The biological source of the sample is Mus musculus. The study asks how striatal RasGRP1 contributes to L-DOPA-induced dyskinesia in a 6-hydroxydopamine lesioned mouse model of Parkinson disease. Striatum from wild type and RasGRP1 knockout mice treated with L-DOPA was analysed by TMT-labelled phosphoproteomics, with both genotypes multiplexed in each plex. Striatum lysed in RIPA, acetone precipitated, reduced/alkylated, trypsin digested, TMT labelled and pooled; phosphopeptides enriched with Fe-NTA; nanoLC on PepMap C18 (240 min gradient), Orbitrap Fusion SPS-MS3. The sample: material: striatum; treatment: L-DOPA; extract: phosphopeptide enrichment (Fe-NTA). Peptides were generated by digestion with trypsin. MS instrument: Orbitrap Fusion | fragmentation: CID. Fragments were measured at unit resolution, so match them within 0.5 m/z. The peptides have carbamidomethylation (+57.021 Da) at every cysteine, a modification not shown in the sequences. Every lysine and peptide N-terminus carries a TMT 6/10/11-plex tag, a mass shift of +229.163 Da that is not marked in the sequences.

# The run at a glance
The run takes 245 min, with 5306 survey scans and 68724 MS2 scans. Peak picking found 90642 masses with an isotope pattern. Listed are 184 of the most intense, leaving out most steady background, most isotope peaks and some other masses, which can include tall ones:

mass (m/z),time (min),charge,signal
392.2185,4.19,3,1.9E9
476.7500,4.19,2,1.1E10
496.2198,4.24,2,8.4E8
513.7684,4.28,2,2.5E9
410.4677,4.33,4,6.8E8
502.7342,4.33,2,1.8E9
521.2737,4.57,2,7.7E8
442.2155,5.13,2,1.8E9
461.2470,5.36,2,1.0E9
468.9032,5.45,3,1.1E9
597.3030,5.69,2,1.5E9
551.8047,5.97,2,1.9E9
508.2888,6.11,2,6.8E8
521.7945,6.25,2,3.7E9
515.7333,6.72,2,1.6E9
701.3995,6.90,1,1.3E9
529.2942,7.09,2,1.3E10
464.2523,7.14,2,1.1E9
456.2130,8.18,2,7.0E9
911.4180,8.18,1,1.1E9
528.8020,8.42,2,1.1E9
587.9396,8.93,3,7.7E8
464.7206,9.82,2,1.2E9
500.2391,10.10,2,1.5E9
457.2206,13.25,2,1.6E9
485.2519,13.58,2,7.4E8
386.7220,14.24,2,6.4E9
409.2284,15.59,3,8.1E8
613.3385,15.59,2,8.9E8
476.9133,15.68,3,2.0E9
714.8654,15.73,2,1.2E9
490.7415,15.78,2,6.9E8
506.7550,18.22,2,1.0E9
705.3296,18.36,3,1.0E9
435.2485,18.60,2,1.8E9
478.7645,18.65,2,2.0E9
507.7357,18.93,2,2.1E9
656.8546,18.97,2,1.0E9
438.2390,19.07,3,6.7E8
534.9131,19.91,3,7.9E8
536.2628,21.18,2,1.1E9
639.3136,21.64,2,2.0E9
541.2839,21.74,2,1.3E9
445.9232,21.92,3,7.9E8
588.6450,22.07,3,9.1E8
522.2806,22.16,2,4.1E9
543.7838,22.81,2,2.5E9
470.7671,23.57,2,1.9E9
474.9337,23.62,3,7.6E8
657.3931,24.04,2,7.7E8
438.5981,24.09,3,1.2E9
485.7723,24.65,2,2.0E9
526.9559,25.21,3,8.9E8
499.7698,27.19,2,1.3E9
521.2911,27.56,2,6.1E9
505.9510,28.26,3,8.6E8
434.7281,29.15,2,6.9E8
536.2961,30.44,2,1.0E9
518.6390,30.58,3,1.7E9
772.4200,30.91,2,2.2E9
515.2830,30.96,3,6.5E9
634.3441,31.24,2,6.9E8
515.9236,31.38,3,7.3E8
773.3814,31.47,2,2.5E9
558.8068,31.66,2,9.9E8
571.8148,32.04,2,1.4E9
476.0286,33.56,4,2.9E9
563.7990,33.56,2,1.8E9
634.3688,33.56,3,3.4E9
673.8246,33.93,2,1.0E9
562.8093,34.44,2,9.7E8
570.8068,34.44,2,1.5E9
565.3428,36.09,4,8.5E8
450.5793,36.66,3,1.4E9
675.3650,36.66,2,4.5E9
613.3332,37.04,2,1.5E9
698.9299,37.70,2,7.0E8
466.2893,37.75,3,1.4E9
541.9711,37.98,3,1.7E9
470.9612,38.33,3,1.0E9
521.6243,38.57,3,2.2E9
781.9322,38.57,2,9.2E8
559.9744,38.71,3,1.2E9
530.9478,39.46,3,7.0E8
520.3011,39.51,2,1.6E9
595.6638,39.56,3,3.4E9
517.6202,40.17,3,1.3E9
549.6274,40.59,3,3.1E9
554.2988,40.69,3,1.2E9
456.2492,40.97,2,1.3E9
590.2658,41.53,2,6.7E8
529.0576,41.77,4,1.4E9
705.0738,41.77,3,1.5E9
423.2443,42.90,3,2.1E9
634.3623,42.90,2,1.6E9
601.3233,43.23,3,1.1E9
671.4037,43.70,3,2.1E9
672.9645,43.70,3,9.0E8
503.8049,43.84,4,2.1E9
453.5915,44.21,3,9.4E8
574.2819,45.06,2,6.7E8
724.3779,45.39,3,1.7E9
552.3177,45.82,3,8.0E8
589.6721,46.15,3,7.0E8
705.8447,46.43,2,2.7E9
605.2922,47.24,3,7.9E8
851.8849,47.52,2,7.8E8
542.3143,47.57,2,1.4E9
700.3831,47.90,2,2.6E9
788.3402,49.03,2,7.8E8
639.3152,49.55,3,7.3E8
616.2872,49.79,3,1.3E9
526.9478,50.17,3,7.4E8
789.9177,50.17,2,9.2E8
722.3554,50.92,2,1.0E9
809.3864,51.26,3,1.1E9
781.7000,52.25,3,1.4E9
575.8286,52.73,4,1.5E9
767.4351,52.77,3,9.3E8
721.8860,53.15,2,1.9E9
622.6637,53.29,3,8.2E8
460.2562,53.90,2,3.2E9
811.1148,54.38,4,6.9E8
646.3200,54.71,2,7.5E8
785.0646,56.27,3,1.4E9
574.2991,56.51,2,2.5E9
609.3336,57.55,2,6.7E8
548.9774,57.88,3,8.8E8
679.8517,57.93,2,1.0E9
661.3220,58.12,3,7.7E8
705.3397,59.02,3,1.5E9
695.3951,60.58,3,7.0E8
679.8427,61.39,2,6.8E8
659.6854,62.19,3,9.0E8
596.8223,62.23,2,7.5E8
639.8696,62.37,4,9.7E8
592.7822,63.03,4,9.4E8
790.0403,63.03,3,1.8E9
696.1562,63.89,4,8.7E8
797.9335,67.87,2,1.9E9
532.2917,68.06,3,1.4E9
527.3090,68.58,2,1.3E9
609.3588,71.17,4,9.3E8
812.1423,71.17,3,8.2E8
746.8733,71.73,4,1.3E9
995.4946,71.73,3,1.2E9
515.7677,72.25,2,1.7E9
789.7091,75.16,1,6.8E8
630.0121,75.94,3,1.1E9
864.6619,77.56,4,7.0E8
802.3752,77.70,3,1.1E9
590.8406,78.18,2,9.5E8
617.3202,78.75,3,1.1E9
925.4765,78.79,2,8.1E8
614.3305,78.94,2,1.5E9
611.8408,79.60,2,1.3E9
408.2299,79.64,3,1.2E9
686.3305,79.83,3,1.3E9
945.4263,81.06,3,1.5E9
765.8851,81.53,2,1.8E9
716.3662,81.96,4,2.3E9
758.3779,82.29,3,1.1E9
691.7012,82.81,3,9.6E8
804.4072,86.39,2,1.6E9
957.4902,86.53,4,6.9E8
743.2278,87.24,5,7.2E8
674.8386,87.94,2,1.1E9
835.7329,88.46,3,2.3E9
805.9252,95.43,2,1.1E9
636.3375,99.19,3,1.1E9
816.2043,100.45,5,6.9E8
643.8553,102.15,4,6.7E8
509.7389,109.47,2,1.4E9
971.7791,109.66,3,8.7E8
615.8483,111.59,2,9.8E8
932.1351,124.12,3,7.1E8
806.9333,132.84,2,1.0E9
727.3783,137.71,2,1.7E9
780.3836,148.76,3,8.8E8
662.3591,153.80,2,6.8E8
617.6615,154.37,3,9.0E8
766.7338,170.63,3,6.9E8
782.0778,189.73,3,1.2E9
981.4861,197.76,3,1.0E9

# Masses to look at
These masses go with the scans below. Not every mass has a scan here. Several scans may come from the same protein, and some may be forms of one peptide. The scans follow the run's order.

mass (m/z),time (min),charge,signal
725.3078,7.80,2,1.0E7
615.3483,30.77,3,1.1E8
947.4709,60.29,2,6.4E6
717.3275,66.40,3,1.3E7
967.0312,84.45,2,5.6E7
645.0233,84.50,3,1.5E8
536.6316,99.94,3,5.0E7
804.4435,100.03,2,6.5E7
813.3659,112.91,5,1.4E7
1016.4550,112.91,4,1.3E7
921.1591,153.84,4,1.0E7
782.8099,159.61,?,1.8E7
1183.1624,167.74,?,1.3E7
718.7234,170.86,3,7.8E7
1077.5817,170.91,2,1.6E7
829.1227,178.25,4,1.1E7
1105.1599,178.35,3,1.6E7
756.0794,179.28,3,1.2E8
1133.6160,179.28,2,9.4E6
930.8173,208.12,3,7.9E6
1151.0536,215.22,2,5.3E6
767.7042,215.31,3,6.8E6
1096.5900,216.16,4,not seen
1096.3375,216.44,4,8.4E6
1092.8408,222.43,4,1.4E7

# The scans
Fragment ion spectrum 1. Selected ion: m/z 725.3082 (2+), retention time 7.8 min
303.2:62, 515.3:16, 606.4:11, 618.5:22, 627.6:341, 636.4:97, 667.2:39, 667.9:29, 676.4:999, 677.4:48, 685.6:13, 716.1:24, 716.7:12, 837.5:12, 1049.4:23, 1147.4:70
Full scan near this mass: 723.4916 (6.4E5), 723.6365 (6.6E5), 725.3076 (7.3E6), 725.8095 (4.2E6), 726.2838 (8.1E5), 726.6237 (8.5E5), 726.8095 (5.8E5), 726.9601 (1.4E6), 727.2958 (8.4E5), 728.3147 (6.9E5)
Peak labels:
y2	303.2
b7	1147.4
b5-H3PO4	837.5
b7-H3PO4	1049.4
parent-H3PO4(2+)	676.4
Best hit: SQS(+79.97)RS(+79.97)PDQR (tentative, 40%) / S(+79.97)QSRS(+79.97)PDQR (tentative, 40%) / S(+79.97)QS(+79.97)RSPDQR (doubtful, 5%)
These differ only in where the modification sits.
From: Tight junction protein 1 (Tjp1, P39447)

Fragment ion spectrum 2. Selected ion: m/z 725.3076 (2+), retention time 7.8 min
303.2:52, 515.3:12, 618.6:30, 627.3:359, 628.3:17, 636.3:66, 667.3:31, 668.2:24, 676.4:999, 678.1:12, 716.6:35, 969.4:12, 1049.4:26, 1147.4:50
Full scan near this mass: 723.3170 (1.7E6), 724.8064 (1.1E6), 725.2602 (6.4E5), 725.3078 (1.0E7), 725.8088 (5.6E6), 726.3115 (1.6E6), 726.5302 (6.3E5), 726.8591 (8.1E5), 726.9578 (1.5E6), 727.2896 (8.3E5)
Peak labels:
y2	303.2
y4	515.3
b7	1147.4
b7-H3PO4	1049.4
parent-H3PO4(2+)	676.4
parent-H2O(2+)	716.6
Best hit: SQS(+79.97)RS(+79.97)PDQR (tentative, 40%) / S(+79.97)QSRS(+79.97)PDQR (tentative, 40%) / S(+79.97)QS(+79.97)RSPDQR (doubtful, 10%)
These differ only in where the modification sits.
From: Tight junction protein 1 (Tjp1, P39447)

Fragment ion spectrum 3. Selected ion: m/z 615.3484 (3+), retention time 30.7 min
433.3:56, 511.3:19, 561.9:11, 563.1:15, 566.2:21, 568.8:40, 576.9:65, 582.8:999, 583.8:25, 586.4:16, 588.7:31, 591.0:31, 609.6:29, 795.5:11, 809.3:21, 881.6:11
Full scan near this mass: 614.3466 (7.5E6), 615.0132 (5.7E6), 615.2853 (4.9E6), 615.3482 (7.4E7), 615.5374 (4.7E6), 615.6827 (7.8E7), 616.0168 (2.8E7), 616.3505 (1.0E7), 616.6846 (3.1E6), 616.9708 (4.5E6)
Peak labels: nothing assigned
Best hit: unknown

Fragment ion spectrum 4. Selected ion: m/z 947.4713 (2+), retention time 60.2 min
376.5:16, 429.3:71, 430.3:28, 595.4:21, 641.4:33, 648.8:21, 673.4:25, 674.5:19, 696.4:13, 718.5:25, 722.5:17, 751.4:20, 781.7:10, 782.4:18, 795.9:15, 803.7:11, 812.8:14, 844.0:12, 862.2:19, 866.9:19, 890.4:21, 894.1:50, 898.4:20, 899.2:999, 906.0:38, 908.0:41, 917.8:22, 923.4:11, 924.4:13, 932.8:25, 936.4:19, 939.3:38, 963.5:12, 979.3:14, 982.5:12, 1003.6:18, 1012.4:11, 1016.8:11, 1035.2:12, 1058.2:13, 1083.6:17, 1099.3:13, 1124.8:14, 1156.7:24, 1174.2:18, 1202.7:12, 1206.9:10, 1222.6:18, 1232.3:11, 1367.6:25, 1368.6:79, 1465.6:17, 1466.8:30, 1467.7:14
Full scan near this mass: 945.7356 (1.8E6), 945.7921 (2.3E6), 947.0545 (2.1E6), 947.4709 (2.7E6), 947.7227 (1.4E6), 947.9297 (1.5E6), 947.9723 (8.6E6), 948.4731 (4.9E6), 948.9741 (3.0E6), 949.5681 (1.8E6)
Peak labels:
y4	673.4
y10	1368.6
b2	429.3
y11-H3PO4	1367.6
b4-H3PO4	595.4
b2+i	430.3
Best hit: AQPS(+79.97)QAAEEPAEK (fairly confident, 90%)
From: Proteasome subunit alpha type-1 (Psma1, Q9R1P4)

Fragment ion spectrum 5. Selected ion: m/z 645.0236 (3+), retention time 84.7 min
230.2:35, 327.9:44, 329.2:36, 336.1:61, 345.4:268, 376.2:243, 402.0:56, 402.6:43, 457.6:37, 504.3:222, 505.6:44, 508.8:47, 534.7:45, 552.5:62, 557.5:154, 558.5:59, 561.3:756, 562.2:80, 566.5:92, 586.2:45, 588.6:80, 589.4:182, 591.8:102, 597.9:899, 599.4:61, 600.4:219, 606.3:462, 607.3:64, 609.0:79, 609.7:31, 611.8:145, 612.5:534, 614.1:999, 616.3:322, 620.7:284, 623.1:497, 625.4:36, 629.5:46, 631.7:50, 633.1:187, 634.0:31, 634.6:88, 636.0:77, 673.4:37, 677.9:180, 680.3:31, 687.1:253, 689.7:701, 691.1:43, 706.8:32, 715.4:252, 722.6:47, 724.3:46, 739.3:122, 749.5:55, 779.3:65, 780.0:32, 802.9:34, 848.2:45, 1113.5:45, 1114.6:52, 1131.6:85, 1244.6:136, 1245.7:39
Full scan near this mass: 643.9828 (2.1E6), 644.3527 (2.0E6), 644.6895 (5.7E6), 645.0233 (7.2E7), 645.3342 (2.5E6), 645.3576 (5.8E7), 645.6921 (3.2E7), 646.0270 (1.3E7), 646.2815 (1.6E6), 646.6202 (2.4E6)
Peak labels:
y1	376.2
y2	504.3
y3	561.3
y4(2+)	345.4
y9(2+)	597.9
y12(2+)	802.9
b1	329.2
b4	739.3
b8	1131.6
b8(2+)	566.5
b9	1244.6
b9(2+)	623.1
b10(2+)	687.1
b11(2+)	715.4
b8-H2O	1113.5
b8-H2O(2+)	557.5
b9-H2O(2+)	614.1
b10-H2O(2+)	677.9
parent-H3PO4(3+)	612.5
y3+i	562.2
b9+i	1245.7
Best hit: VQTT(+79.97)PPPTIQGQK (fairly confident, 90%) / VQT(+79.97)TPPPTIQGQK (doubtful, 10%)
These differ only in where the modification sits.
From: AP2-associated protein kinase 1 (Aak1, Q3UHJ0)

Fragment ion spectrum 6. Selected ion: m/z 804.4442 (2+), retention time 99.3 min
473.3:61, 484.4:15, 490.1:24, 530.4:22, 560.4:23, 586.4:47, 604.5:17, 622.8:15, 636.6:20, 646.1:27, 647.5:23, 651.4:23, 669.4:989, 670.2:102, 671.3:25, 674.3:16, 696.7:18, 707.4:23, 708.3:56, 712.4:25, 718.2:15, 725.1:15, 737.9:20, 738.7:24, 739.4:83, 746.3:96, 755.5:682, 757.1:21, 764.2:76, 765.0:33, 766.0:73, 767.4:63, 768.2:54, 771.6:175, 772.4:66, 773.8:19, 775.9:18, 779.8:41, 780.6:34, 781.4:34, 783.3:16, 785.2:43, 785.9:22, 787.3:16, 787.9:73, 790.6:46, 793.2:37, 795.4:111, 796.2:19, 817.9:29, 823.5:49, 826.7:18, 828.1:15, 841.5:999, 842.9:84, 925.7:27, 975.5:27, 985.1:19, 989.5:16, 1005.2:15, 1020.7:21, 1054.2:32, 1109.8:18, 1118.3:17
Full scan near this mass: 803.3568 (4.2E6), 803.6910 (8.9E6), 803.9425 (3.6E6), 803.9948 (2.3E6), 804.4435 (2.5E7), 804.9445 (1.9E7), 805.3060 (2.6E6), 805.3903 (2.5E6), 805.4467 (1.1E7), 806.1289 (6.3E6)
Peak labels:
y3	560.4
y6	841.5
b4	586.4
b5	767.4
y6-H2O	823.5
b5-H3PO4	669.4
a5	739.4
parent-H3PO4(2+)	755.5
parent-H2O(2+)	795.4
b5-H3PO4+i	670.2
Best hit: VGSLT(+79.97)PPSSPK (fairly confident, 90%)
From: AP2-associated protein kinase 1 (Aak1, Q3UHJ0)

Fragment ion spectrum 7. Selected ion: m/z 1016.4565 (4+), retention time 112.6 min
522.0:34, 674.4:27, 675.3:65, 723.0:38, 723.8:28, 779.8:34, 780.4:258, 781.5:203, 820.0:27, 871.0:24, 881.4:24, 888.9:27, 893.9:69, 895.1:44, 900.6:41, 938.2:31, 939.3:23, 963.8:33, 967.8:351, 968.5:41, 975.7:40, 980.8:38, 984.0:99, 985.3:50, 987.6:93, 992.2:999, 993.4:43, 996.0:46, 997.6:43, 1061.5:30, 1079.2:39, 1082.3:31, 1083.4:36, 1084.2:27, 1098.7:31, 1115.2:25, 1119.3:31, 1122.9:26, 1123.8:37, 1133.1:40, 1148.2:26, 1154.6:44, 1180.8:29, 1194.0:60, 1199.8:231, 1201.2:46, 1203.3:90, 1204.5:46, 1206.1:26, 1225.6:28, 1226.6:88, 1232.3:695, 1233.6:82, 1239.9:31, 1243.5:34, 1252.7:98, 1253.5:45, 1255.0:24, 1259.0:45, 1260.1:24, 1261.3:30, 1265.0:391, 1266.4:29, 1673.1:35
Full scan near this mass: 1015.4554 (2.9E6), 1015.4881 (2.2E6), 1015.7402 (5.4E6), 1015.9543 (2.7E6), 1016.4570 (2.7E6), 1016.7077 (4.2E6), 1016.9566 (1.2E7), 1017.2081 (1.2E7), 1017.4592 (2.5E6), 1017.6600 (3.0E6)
Peak labels:
y7	881.4
y20(2+)	1252.7
b6	1123.8
b8(2+)	674.4
b10(2+)	780.4
b27(3+)	1226.6
b28(3+)	1265.0
y21-H3PO4(2+)	1261.3
b28-H3PO4(3+)	1232.3
parent-H3PO4(4+)	992.2
Best hit: KVQIPVSHPDPEPVS(+79.97)DNEDDS(+79.97)YDEEVHDPR (tentative, 55%) / KVQIPVSHPDPEPVS(+79.97)DNEDDSY(+79.97)DEEVHDPR (doubtful, 20%) / KVQIPVSHPDPEPVSDNEDDS(+79.97)Y(+79.97)DEEVHDPR (doubtful, 10%)
These differ only in where the modification sits.
From: Tight junction protein 1 (Tjp1, P39447)

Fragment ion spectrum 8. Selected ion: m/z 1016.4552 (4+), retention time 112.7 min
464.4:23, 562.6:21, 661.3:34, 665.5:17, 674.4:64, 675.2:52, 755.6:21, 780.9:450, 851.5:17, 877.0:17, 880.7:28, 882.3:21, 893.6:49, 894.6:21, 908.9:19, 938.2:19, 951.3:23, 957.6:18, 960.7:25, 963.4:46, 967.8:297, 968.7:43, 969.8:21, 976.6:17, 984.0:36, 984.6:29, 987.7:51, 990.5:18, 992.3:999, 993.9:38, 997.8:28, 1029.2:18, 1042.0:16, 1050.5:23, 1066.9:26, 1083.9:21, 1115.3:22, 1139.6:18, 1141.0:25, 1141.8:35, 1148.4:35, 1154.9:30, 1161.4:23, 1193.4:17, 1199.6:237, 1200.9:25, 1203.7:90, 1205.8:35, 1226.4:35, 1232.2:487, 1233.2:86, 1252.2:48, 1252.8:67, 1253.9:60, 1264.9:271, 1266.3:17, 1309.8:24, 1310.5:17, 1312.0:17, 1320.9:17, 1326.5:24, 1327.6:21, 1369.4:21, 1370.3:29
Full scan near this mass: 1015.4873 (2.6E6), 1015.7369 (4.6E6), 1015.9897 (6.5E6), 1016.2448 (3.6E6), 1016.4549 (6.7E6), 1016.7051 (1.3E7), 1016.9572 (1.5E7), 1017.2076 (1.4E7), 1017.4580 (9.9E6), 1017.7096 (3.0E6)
Peak labels:
y10	1326.5
b4(2+)	464.4
b10(2+)	780.9
b12(2+)	893.6
b20(2+)	1369.4
b28(3+)	1264.9
y19-H3PO4(2+)	1154.9
b17-H3PO4(2+)	1141.0
b28-H3PO4(3+)	1232.2
y20-H3PO4(2+) or y19(2+)	1203.7
parent-H3PO4(4+)	992.3
y10+i	1327.6
Best hit: KVQIPVSHPDPEPVS(+79.97)DNEDDS(+79.97)YDEEVHDPR (fairly confident, 85%) / KVQIPVSHPDPEPVS(+79.97)DNEDDSY(+79.97)DEEVHDPR (doubtful, 15%)
These differ only in where the modification sits.
From: Tight junction protein 1 (Tjp1, P39447)

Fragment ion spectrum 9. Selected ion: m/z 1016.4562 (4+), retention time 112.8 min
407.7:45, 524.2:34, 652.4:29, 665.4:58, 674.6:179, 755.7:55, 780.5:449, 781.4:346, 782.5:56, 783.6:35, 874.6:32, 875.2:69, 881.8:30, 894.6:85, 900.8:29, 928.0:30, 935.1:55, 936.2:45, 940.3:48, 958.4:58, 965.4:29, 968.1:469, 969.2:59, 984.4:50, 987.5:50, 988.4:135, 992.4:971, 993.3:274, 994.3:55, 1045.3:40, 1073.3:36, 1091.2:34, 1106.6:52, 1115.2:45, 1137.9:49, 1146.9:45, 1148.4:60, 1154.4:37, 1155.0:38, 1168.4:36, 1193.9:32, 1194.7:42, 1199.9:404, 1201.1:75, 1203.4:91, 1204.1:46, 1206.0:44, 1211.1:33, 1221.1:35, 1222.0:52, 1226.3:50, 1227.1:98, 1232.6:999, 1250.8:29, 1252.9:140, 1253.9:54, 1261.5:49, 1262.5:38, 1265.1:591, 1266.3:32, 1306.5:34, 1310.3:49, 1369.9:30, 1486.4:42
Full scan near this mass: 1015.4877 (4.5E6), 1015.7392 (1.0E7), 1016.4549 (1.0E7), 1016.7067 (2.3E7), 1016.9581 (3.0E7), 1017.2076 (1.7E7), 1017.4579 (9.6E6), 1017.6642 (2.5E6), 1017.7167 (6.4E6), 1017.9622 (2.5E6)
Peak labels:
y4	524.2
y20(2+)	1252.9
b8(2+)	674.6
b10(2+)	780.5
y19-H3PO4(2+)	1155.0
y20-H3PO4(2+)	1203.4
parent-H3PO4(4+)	992.4
Best hit: KVQIPVSHPDPEPVSDNEDDS(+79.97)Y(+79.97)DEEVHDPR (tentative, 40%) / KVQIPVSHPDPEPVS(+79.97)DNEDDS(+79.97)YDEEVHDPR (tentative, 40%) / KVQIPVSHPDPEPVS(+79.97)DNEDDSY(+79.97)DEEVHDPR (doubtful, 10%)
These differ only in where the modification sits.
From: Tight junction protein 1 (Tjp1, P39447)

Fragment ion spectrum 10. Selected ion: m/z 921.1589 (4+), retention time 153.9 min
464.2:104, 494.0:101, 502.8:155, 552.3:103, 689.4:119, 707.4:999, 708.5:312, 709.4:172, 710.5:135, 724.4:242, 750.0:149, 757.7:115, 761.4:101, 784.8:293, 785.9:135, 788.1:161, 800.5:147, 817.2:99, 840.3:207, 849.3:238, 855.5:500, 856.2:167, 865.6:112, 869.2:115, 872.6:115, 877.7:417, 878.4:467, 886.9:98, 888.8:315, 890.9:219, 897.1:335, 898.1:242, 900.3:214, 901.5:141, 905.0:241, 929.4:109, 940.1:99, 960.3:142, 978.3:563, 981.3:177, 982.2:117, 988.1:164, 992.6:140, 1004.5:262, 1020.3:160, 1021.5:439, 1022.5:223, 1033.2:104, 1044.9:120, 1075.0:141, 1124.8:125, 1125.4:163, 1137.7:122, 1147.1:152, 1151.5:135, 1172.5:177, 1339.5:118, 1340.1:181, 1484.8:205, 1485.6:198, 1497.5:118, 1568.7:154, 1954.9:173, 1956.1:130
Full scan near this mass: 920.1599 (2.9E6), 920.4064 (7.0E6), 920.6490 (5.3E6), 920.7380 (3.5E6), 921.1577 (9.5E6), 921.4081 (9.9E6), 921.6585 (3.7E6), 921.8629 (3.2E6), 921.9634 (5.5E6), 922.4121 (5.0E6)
Peak labels:
y7	707.4
y10	1004.5
b5	757.7
b11	1497.5
b12	1568.7
b16	1954.9
y7-H2O	689.4
y8-NH3	761.4
a6 or b13-H3PO4(2+)	800.5
b25-H3PO4(2+) or b24(2+)	1339.5
parent-H3PO4(4+)	897.1
y7+i	708.5
Best hit: LEEGVAS(+79.97)DEEEAEGAEPGSAPGQEPEAPPPATPQ (tentative, 60%) / anything else (tentative, 40%)
From: Myosin-14 (Myh14, Q6URW6), if the peptide is right

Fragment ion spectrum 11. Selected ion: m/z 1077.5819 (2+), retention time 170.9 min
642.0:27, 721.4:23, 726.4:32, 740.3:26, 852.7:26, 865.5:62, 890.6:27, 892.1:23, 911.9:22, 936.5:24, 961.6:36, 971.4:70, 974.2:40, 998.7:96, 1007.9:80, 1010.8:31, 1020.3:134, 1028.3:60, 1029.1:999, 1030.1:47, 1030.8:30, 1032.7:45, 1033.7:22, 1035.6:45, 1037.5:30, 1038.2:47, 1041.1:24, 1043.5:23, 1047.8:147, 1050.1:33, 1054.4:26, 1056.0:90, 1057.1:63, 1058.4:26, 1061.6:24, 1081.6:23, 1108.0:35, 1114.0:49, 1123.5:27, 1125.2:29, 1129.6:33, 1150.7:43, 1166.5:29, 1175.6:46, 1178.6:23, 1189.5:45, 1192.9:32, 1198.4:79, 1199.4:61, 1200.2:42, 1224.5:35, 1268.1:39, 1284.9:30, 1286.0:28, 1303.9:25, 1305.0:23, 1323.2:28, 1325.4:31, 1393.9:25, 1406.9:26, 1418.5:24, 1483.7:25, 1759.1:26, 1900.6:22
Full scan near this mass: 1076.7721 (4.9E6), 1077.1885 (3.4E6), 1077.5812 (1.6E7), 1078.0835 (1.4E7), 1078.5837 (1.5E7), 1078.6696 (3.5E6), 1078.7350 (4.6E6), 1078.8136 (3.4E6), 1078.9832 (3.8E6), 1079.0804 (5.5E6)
Peak labels:
y6	890.6
y7	961.6
y8	1032.7
b4-H2O	721.4
b9-H2O	1175.6
b10-H3PO4	1166.5
parent-H3PO4(2+)	1029.1
Best hit: S(+79.97)TQLLQAAAAEASLNK (tentative, 60%) / ST(+79.97)QLLQAAAAEASLNK (doubtful, 25%)
These differ only in where the modification sits.
From: AP2-associated protein kinase 1 (Aak1, Q3UHJ0)

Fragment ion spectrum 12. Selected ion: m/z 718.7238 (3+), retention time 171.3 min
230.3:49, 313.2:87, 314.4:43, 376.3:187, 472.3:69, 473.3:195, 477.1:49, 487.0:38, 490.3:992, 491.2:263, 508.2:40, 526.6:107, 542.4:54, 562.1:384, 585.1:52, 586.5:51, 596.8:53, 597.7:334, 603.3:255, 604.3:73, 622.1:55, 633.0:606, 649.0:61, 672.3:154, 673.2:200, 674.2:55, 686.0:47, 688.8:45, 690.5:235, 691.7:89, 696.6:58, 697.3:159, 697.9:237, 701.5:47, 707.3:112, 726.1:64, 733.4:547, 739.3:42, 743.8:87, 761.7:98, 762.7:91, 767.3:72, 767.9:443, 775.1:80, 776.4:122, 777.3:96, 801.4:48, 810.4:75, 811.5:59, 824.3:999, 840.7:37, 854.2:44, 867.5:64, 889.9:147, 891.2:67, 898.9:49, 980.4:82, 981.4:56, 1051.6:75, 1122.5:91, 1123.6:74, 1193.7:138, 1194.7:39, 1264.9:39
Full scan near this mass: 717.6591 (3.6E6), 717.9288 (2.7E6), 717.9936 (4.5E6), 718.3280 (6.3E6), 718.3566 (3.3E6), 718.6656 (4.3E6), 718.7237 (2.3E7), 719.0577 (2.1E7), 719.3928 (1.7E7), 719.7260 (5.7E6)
Peak labels:
y1	376.3
y2	490.3
y3	603.3
y4	690.5
y5	761.7
b4	739.3
b6	980.4
b7	1051.6
b7(2+)	526.6
b8	1122.5
b8(2+)	562.1
b9	1193.7
b9(2+)	597.7
b10(2+)	633.0
b11(2+)	697.3
b13(2+)	776.4
b15(2+)	889.9
y2-H2O	472.3
y2-NH3	473.3
y2+i	491.2
y3+i	604.3
b6+i	981.4
b8+i	1123.6
b9+i	1194.7
Best hit: ST(+79.97)QLLQAAAAEASLNK (tentative, 60%) / S(+79.97)TQLLQAAAAEASLNK (doubtful, 35%)
These differ only in where the modification sits.
From: AP2-associated protein kinase 1 (Aak1, Q3UHJ0)

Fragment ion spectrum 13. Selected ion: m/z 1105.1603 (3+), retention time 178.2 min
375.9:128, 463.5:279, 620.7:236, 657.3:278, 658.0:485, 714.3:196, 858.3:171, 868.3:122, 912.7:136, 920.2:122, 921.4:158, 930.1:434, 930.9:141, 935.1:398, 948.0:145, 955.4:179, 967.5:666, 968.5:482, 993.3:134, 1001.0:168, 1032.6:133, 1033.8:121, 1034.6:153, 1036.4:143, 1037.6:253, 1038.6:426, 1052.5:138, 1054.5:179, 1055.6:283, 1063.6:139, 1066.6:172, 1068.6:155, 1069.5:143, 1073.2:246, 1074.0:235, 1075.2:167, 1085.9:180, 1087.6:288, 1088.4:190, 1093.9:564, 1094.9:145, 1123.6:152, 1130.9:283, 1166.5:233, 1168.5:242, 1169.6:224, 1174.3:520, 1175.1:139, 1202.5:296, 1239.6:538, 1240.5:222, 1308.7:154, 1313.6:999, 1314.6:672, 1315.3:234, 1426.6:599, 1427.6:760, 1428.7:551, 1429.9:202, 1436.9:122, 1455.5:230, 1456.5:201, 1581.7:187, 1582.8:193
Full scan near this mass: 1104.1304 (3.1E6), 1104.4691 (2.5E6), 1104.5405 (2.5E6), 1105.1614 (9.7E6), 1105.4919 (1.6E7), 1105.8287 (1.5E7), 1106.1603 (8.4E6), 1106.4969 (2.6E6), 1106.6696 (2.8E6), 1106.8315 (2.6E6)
Peak labels:
y2	463.5
y9	1313.6
y10	1427.6
y12(2+)	858.3
y14(2+)	930.1
y18(2+)	1130.9
y19(2+)	1174.3
b5	868.3
b6	967.5
b7	1054.5
b8	1168.5
b9	1239.6
b11	1455.5
b23(2+)	1426.6
y7-NH3	1052.5
b13-H2O	1581.7
b15-H2O(2+)	935.1
b18-H3PO4(2+) or y17(2+)	1074.0
b6+i	968.5
b8+i	1169.6
b9+i	1240.5
y9+i	1314.6
y10+i	1428.7
b11+i	1456.5
b13-H2O+i	1582.8
Best hit: TS(+79.97)QQNVSNASEGSTWNPFDDDNFSK (fairly confident, 90%) / T(+79.97)SQQNVSNASEGSTWNPFDDDNFSK (doubtful, 10%)
These differ only in where the modification sits.
From: AP2-associated protein kinase 1 (Aak1, Q3UHJ0)

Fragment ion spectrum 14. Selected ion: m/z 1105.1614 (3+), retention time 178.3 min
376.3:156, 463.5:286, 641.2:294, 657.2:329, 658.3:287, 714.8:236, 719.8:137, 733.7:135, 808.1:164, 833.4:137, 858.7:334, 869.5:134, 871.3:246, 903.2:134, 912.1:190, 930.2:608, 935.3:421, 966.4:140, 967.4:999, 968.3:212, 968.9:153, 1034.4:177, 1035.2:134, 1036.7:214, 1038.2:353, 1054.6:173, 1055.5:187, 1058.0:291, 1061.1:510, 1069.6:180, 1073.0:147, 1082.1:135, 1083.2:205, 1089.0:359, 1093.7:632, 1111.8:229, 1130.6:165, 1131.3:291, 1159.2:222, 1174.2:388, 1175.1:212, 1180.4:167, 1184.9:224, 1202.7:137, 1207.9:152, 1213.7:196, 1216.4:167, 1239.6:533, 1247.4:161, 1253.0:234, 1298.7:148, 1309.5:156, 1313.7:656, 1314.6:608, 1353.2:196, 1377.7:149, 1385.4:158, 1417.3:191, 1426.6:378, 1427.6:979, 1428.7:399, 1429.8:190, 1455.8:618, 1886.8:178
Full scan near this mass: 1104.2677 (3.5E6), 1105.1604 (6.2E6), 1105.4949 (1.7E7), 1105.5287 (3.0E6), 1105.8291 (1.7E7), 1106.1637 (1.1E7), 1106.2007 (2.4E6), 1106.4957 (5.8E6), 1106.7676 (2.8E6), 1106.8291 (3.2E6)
The same precursor as scan 13 and at about the same time. The peaks in common include that scan's b11, b23(2+), y2, y9, y10, y14(2+), y18(2+) and y19(2+).
Peak labels:
y1	376.3
y2	463.5
y7	1069.6
y8	1216.4
y9	1313.7
y9(2+)	657.2
y10	1427.6
y14(2+)	930.2
y16(2+)	1038.2
y18(2+)	1130.6
y19(2+)	1174.2
b6	967.4
b7	1054.6
b9	1239.6
b11	1455.8
b15	1886.8
b19(2+)	1180.4
b23(2+)	1426.6
b6-H3PO4	869.5
b10-NH3	1309.5
b15-H2O(2+)	935.3
b23-H2O(2+)	1417.3
a10	1298.7
b6+i	968.3
y9+i	1314.6
y10+i	1428.7
Best hit: TS(+79.97)QQNVSNASEGSTWNPFDDDNFSK (leaning, 80%) / T(+79.97)SQQNVSNASEGSTWNPFDDDNFSK (doubtful, 10%) / anything else (doubtful, 10%)
These differ only in where the modification sits.
From: AP2-associated protein kinase 1 (Aak1, Q3UHJ0)

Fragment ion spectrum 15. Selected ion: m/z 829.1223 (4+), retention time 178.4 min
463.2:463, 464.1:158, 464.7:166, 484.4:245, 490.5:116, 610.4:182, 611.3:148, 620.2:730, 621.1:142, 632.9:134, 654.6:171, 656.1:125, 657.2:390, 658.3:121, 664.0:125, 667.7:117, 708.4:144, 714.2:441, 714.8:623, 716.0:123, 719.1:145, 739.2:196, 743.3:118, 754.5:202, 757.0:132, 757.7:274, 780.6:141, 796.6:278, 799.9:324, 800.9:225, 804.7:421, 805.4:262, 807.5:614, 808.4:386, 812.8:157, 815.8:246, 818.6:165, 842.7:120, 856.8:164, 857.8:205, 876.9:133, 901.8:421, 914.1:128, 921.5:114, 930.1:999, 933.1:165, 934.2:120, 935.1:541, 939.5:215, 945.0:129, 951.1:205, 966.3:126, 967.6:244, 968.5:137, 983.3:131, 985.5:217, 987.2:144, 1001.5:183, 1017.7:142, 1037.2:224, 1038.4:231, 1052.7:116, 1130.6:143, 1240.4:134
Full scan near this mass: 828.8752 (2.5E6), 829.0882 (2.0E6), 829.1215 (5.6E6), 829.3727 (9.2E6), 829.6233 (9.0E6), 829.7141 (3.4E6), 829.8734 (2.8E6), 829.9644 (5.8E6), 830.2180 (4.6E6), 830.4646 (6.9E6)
The same neutral mass as scan 13, at another charge and at about the same time. Recurring here: scan 13's b6, y2, y14(2+) and y18(2+).
Peak labels:
y2	463.2
y3	610.4
y9(2+)	657.2
y11(2+)	807.5
y13(2+)	901.8
y14(2+)	930.1
y18(2+)	1130.6
b4	754.5
b6	967.6
b12(2+)	757.0
b15-H2O(2+)	935.1
parent-H3PO4(4+)	804.7
y2+i	464.1
b6+i	968.5
Best hit: TS(+79.97)QQNVSNASEGSTWNPFDDDNFSK (tentative, 60%) / T(+79.97)SQQNVSNASEGSTWNPFDDDNFSK (doubtful, 20%) / TSQQNVS(+79.97)NASEGSTWNPFDDDNFSK (doubtful, 15%)
These differ only in where the modification sits.
From: AP2-associated protein kinase 1 (Aak1, Q3UHJ0)

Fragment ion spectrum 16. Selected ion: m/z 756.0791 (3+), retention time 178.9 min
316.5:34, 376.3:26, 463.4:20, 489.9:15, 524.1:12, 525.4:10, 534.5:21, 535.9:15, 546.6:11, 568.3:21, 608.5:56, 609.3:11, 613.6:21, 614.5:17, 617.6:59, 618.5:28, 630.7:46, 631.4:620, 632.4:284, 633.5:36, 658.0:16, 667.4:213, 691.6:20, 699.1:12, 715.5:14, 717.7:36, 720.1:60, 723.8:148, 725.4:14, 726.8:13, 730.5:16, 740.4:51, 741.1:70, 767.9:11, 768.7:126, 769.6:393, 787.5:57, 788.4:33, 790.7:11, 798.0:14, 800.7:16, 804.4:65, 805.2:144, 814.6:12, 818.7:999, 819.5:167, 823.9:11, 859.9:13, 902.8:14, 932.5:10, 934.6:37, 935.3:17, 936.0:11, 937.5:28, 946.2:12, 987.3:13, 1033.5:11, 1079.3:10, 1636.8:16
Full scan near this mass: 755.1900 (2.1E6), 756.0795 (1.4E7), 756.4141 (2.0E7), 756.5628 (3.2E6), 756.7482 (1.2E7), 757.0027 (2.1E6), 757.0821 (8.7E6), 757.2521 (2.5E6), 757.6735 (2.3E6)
Peak labels:
y1	376.3
y3	534.5
y4	631.4
y4(2+)	316.5
y6	787.5
y7	934.6
b11(2+)	740.4
b12(2+)	768.7
b13(2+)	818.7
b9-H3PO4(2+)	568.3
b9-H2O(2+)	608.5
b12-H3PO4(2+)	720.1
parent-H3PO4(3+)	723.8
y4+i	632.4
y6+i	788.4
Best hit: ILS(+79.97)DVTHSAVFGVPASK (doubtful, 35%) / ILSDVT(+79.97)HSAVFGVPASK (doubtful, 30%) / ILSDVTHS(+79.97)AVFGVPASK (doubtful, 30%)
These differ only in where the modification sits.
From: AP2-associated protein kinase 1 (Aak1, Q3UHJ0)

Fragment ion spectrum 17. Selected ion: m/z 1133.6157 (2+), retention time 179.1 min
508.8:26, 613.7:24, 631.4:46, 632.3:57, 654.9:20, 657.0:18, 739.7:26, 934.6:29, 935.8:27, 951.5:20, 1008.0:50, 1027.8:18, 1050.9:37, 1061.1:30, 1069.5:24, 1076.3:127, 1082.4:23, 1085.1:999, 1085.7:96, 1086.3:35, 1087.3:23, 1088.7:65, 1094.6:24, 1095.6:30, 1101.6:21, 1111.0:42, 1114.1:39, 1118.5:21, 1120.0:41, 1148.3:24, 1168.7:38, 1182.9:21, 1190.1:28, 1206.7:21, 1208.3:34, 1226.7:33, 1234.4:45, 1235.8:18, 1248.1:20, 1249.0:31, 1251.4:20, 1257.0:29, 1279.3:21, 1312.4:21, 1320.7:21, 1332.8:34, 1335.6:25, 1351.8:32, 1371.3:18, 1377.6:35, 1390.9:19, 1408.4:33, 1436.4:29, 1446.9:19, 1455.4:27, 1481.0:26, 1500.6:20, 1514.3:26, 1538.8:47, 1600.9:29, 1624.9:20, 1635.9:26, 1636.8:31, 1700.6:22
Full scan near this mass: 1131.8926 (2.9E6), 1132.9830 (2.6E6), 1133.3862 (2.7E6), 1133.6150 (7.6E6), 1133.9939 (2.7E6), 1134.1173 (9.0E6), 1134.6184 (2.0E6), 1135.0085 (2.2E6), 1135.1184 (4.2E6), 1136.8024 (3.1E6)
Peak labels:
y4	631.4
y7	934.6
b10	1332.8
b13	1635.9
parent-H3PO4(2+)	1085.1
b13+i	1636.8
Best hit: ILSDVTHS(+79.97)AVFGVPASK (doubtful, 30%) / ILS(+79.97)DVTHSAVFGVPASK (doubtful, 20%) / ILSDVT(+79.97)HSAVFGVPASK (doubtful, 5%) / anything else (tentative, 45%)
These differ only in where the modification sits.
From: AP2-associated protein kinase 1 (Aak1, Q3UHJ0), if the peptide is right

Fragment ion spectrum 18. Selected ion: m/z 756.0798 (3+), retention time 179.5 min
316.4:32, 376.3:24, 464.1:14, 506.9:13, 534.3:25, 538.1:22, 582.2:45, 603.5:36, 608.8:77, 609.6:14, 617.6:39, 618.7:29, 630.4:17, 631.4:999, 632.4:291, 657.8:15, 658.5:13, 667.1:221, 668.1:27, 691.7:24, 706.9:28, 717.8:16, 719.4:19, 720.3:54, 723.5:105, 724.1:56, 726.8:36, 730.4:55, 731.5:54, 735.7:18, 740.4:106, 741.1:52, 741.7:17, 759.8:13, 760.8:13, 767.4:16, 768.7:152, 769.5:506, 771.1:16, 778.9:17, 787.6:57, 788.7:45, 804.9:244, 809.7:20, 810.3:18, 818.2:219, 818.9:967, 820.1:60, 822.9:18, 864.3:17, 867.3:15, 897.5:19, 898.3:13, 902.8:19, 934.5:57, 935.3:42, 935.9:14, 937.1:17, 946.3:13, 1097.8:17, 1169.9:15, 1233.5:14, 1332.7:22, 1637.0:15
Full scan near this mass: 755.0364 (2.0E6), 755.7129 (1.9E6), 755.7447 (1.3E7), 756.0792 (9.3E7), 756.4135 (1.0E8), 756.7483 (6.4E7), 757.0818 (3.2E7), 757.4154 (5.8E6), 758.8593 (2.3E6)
Peak labels:
y1	376.3
y3	534.3
y4	631.4
y4(2+)	316.4
y5	730.4
y6	787.6
y7	934.5
y13(2+)	804.9
b8(2+)	582.2
b10	1332.7
b10(2+)	667.1
b11(2+)	740.4
b12(2+)	768.7
y12-H3PO4(2+)	706.9
b11-H3PO4(2+)	691.7
b12-H3PO4(2+)	720.3
b14-H3PO4(2+) or b13(2+)	818.2
parent-H3PO4(3+)	723.5
y4+i	632.4
y7+i	935.3
Best hit: ILSDVT(+79.97)HSAVFGVPASK (leaning, 75%) / ILSDVTHS(+79.97)AVFGVPASK (doubtful, 25%)
These differ only in where the modification sits.
From: AP2-associated protein kinase 1 (Aak1, Q3UHJ0)

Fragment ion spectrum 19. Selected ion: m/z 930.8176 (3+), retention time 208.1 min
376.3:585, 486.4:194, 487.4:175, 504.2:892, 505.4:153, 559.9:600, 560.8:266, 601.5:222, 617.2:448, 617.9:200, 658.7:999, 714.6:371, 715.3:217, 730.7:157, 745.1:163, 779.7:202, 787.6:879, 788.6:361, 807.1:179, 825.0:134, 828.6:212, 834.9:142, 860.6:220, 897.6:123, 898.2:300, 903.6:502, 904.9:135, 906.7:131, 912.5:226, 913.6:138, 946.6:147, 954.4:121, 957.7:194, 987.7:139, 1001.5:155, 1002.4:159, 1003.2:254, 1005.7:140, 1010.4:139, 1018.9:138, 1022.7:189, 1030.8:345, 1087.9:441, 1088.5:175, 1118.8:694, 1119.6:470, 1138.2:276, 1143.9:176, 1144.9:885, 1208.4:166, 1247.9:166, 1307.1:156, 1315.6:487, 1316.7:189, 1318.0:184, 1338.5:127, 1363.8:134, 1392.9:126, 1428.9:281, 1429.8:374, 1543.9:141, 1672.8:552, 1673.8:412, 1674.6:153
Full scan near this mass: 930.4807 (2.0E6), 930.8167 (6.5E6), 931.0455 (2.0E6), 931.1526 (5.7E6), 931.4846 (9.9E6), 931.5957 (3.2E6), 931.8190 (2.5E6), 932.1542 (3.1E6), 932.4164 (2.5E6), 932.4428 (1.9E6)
Peak labels:
y1	376.3
y2	504.2
y5	787.6
y8	1118.8
y8(2+)	559.9
y9	1247.9
b7	1088.5
b9	1315.6
b10	1428.9
b10(2+)	715.3
b11	1543.9
b12	1672.8
b15(2+)	1002.4
b16(2+)	1030.8
b17(2+)	1087.9
b19(2+)	1208.4
y2-H2O	486.4
parent-H3PO4(3+)	898.2
y5+i	788.6
y8+i	1119.6
b9+i	1316.7
b12+i	1673.8
Best hit: SLSQS(+79.97)FENLLDEPAYGLIQK (tentative, 45%) / SLS(+79.97)QSFENLLDEPAYGLIQK (tentative, 40%) / S(+79.97)LSQSFENLLDEPAYGLIQK (doubtful, 10%)
These differ only in where the modification sits.
From: TBC1 domain family member 15 (Tbc1d15, Q9CXF4)

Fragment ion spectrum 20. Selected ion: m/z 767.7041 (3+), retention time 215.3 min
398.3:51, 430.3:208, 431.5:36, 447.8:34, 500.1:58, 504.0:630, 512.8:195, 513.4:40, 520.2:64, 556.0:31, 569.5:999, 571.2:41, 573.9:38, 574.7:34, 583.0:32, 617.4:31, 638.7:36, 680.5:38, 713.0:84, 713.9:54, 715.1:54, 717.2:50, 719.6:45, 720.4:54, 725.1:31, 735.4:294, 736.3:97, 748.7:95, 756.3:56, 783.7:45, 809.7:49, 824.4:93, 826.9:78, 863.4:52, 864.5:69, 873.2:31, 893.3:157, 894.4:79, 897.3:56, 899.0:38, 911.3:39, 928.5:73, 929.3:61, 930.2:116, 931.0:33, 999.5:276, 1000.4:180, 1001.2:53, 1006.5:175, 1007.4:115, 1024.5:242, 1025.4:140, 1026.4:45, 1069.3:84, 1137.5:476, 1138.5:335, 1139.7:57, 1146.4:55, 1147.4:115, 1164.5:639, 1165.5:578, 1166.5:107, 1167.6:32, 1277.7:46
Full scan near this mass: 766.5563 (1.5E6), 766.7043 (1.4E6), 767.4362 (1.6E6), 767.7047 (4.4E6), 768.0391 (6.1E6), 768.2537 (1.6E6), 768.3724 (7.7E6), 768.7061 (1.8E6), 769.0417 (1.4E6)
Peak labels:
y8	863.4
y11	1164.5
y12	1277.7
b6	824.4
b7	911.3
b8	1024.5
b8(2+)	512.8
b9	1137.5
b7-H2O	893.3
b8-H2O	1006.5
b7-H2O+i	894.4
b8-H2O+i	1007.4
b8+i	1025.4
b9+i	1138.5
y11+i	1165.5
Best hit: LGGS(+79.97)AESLIPGFQPTQGDAF (fairly confident, 90%)
From: AP2-associated protein kinase 1 (Aak1, Q3UHJ0)

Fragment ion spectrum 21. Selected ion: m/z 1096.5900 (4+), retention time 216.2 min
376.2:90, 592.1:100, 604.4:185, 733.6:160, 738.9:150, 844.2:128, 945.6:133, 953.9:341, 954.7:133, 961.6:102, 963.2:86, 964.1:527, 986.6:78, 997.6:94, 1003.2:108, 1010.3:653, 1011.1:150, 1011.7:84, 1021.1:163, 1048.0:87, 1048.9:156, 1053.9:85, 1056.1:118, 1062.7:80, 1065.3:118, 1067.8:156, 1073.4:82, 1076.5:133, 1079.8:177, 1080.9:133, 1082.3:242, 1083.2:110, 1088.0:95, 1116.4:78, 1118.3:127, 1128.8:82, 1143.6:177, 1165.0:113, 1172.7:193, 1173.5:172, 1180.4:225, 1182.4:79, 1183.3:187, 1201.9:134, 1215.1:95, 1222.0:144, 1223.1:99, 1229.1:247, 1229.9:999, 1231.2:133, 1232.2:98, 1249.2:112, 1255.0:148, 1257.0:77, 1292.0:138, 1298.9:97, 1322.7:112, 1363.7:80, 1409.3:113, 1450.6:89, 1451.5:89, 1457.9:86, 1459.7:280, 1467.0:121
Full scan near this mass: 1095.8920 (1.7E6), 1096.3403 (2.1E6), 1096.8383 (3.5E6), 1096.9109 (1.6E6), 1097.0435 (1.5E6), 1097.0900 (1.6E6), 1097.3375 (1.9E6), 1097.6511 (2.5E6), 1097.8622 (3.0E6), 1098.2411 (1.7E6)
Peak labels:
y1	376.2
y3	604.4
y12(2+)	733.6
y18(2+)	1076.5
y20(2+)	1182.4
b13(2+)	953.9
b14(2+)	1010.3
b16(2+)	1116.4
b17(2+)	1172.7
b22(2+)	1459.7
b18-H3PO4(2+)	1180.4
b18(2+) or b19-H3PO4(2+)	1229.1
Best hit: LIEGLKS(+79.97)PDTSLLLPDLLPM(+15.99)TDPFGSTSDAVIDK as its M+1 isotope (doubtful, 30%) / LIEGLKSPDTS(+79.97)LLLPDLLPM(+15.99)TDPFGSTSDAVIDK as its M+1 isotope (doubtful, 15%) / LIEGLKSPDT(+79.97)SLLLPDLLPM(+15.99)TDPFGSTSDAVIDK as its M+1 isotope (doubtful, 5%) / anything else (tentative, 50%)
These differ only in where the modification sits.
From: AP2-associated protein kinase 1 (Aak1, Q3UHJ0), if the peptide is right

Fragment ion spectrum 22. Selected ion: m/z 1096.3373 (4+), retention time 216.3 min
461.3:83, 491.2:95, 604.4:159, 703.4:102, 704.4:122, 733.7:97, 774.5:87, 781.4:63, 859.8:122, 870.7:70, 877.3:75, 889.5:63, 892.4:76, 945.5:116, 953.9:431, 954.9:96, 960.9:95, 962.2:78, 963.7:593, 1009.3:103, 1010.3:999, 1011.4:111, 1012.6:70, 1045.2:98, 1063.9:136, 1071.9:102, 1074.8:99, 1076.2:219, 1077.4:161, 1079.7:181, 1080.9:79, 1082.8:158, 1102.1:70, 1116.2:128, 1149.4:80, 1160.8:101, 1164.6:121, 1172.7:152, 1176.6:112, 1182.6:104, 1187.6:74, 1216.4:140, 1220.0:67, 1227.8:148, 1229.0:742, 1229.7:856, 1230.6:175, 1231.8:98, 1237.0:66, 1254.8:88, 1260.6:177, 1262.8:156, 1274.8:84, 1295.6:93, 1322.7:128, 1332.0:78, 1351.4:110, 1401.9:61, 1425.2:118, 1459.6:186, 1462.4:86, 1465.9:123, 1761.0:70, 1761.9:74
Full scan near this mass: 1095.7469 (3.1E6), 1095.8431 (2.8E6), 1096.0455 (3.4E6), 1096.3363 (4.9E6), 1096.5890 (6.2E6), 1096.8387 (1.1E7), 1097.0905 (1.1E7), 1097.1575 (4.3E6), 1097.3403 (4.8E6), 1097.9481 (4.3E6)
Peak labels:
y2	491.2
y3	604.4
y4	703.4
y5	774.5
y6	889.5
y9	1164.6
y12	1465.9
y12(2+)	733.7
y16(2+)	963.7
y20(2+)	1182.6
y22(2+)	1295.6
b13(2+)	953.9
b14(2+)	1010.3
b16(2+)	1116.2
b17(2+)	1172.7
b18(2+)	1229.7
b20(2+)	1351.4
b21(2+)	1401.9
b22(2+)	1459.6
parent-H3PO4(4+)	1071.9
Best hit: LIEGLKS(+79.97)PDTSLLLPDLLPM(+15.99)TDPFGSTSDAVIDK (leaning, 65%) / LIEGLKSPDTS(+79.97)LLLPDLLPM(+15.99)TDPFGSTSDAVIDK (doubtful, 25%) / LIEGLKSPDT(+79.97)SLLLPDLLPM(+15.99)TDPFGSTSDAVIDK (doubtful, 10%)
These differ only in where the modification sits.
From: AP2-associated protein kinase 1 (Aak1, Q3UHJ0)

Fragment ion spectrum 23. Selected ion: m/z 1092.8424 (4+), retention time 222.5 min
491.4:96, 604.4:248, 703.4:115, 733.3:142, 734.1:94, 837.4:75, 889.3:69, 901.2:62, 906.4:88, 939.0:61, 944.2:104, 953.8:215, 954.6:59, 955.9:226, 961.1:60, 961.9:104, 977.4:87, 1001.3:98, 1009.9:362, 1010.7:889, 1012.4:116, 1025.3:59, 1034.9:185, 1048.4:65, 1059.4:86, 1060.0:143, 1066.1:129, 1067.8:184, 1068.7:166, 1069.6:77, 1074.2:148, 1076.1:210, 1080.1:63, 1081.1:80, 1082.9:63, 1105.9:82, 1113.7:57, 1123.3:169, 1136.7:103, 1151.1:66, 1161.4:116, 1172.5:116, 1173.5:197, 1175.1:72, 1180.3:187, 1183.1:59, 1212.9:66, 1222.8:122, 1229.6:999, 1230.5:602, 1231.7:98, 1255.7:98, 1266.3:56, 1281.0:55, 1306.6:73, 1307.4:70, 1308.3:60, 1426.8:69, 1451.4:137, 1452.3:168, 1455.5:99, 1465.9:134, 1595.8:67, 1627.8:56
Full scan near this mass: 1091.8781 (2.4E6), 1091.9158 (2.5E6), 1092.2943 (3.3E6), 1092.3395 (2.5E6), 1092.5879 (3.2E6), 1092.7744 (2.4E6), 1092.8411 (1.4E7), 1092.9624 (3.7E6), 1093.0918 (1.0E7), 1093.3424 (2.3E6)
Peak labels:
y2	491.4
y3	604.4
y4	703.4
y12	1465.9
y12(2+)	733.3
y17(2+)	1012.4
y20(2+)	1175.1
y28(2+)	1627.8
b13(2+)	953.8
b18(2+)	1229.6
b14-H3PO4(2+)	961.1
b18-H3PO4(2+)	1180.3
b15-H3PO4(2+) or b14(2+)	1009.9
Best hit: LIEGLKS(+79.97)PDTSLLLPDLLPMTDPFGSTSDAVIDK as its M+2 isotope (tentative, 50%) / LIEGLKSPDTS(+79.97)LLLPDLLPMTDPFGSTSDAVIDK as its M+2 isotope (doubtful, 30%) / LIEGLKSPDT(+79.97)SLLLPDLLPMTDPFGSTSDAVIDK as its M+2 isotope (doubtful, 10%)
These differ only in where the modification sits.
From: AP2-associated protein kinase 1 (Aak1, Q3UHJ0)

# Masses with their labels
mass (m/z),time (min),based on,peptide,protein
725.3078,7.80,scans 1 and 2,SQS(+79.97)RS(+79.97)PDQR (site uncertain),Tjp1
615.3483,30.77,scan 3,unassigned,-
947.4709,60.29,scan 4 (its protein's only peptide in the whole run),AQPS(+79.97)QAAEEPAEK,Psma1 (rests on one peptide)
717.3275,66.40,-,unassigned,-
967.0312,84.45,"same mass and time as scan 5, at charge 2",VQTT(+79.97)PPPTIQGQK (site uncertain),Aak1
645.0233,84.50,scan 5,VQTT(+79.97)PPPTIQGQK (site uncertain),Aak1
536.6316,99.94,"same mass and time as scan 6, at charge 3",VGSLT(+79.97)PPSSPK,Aak1
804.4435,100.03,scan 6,VGSLT(+79.97)PPSSPK,Aak1
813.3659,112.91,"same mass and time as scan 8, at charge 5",KVQIPVSHPDPEPVS(+79.97)DNEDDS(+79.97)YDEEVHDPR (site uncertain),Tjp1
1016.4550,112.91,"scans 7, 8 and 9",KVQIPVSHPDPEPVS(+79.97)DNEDDS(+79.97)YDEEVHDPR (site uncertain),Tjp1
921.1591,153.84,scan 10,LEEGVAS(+79.97)DEEEAEGAEPGSAPGQEPEAPPPATPQ (uncertain),"Myh14, if the peptide is right"
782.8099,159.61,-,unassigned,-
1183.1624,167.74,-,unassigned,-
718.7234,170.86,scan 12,ST(+79.97)QLLQAAAAEASLNK (site uncertain),Aak1
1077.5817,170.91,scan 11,S(+79.97)TQLLQAAAAEASLNK (site uncertain),Aak1
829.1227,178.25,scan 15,TS(+79.97)QQNVSNASEGSTWNPFDDDNFSK (site uncertain),Aak1
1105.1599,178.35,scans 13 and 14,TS(+79.97)QQNVSNASEGSTWNPFDDDNFSK (site uncertain),Aak1
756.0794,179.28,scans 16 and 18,ILSDVT(+79.97)HSAVFGVPASK (site uncertain),Aak1
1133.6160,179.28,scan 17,ILSDVTHS(+79.97)AVFGVPASK (only a guess),"Aak1, if the peptide is right"
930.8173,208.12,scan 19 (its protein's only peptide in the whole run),SLSQS(+79.97)FENLLDEPAYGLIQK (site uncertain),Tbc1d15 (rests on one peptide)
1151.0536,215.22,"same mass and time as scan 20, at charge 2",LGGS(+79.97)AESLIPGFQPTQGDAF,Aak1
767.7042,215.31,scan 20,LGGS(+79.97)AESLIPGFQPTQGDAF,Aak1
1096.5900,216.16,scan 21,LIEGLKS(+79.97)PDTSLLLPDLLPM(+15.99)TDPFGSTSDAVIDK as its M+1 isotope (only a guess),"Aak1, if the peptide is right"
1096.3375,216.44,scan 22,LIEGLKS(+79.97)PDTSLLLPDLLPM(+15.99)TDPFGSTSDAVIDK (site uncertain),Aak1
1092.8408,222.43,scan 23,LIEGLKS(+79.97)PDTSLLLPDLLPMTDPFGSTSDAVIDK as its M+2 isotope (site uncertain),Aak1

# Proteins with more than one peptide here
- Scans 1, 2, 7, 8 and 9: 2 peptides of Tight junction protein 1 (Tjp1, P39447). These scans cover residues 111-140 and 311-319 of its 1745 residues.
- Scans 5, 6, 11, 12, 13, 14, 15, 16, 18, 20, 22 and 23: 7 peptides of AP2-associated protein kinase 1 (Aak1, Q3UHJ0). These scans cover residues 601-624, 633-665, 679-703, 726-745 and 789-822 of its 959 residues. Scans 17 and 21 may belong here too.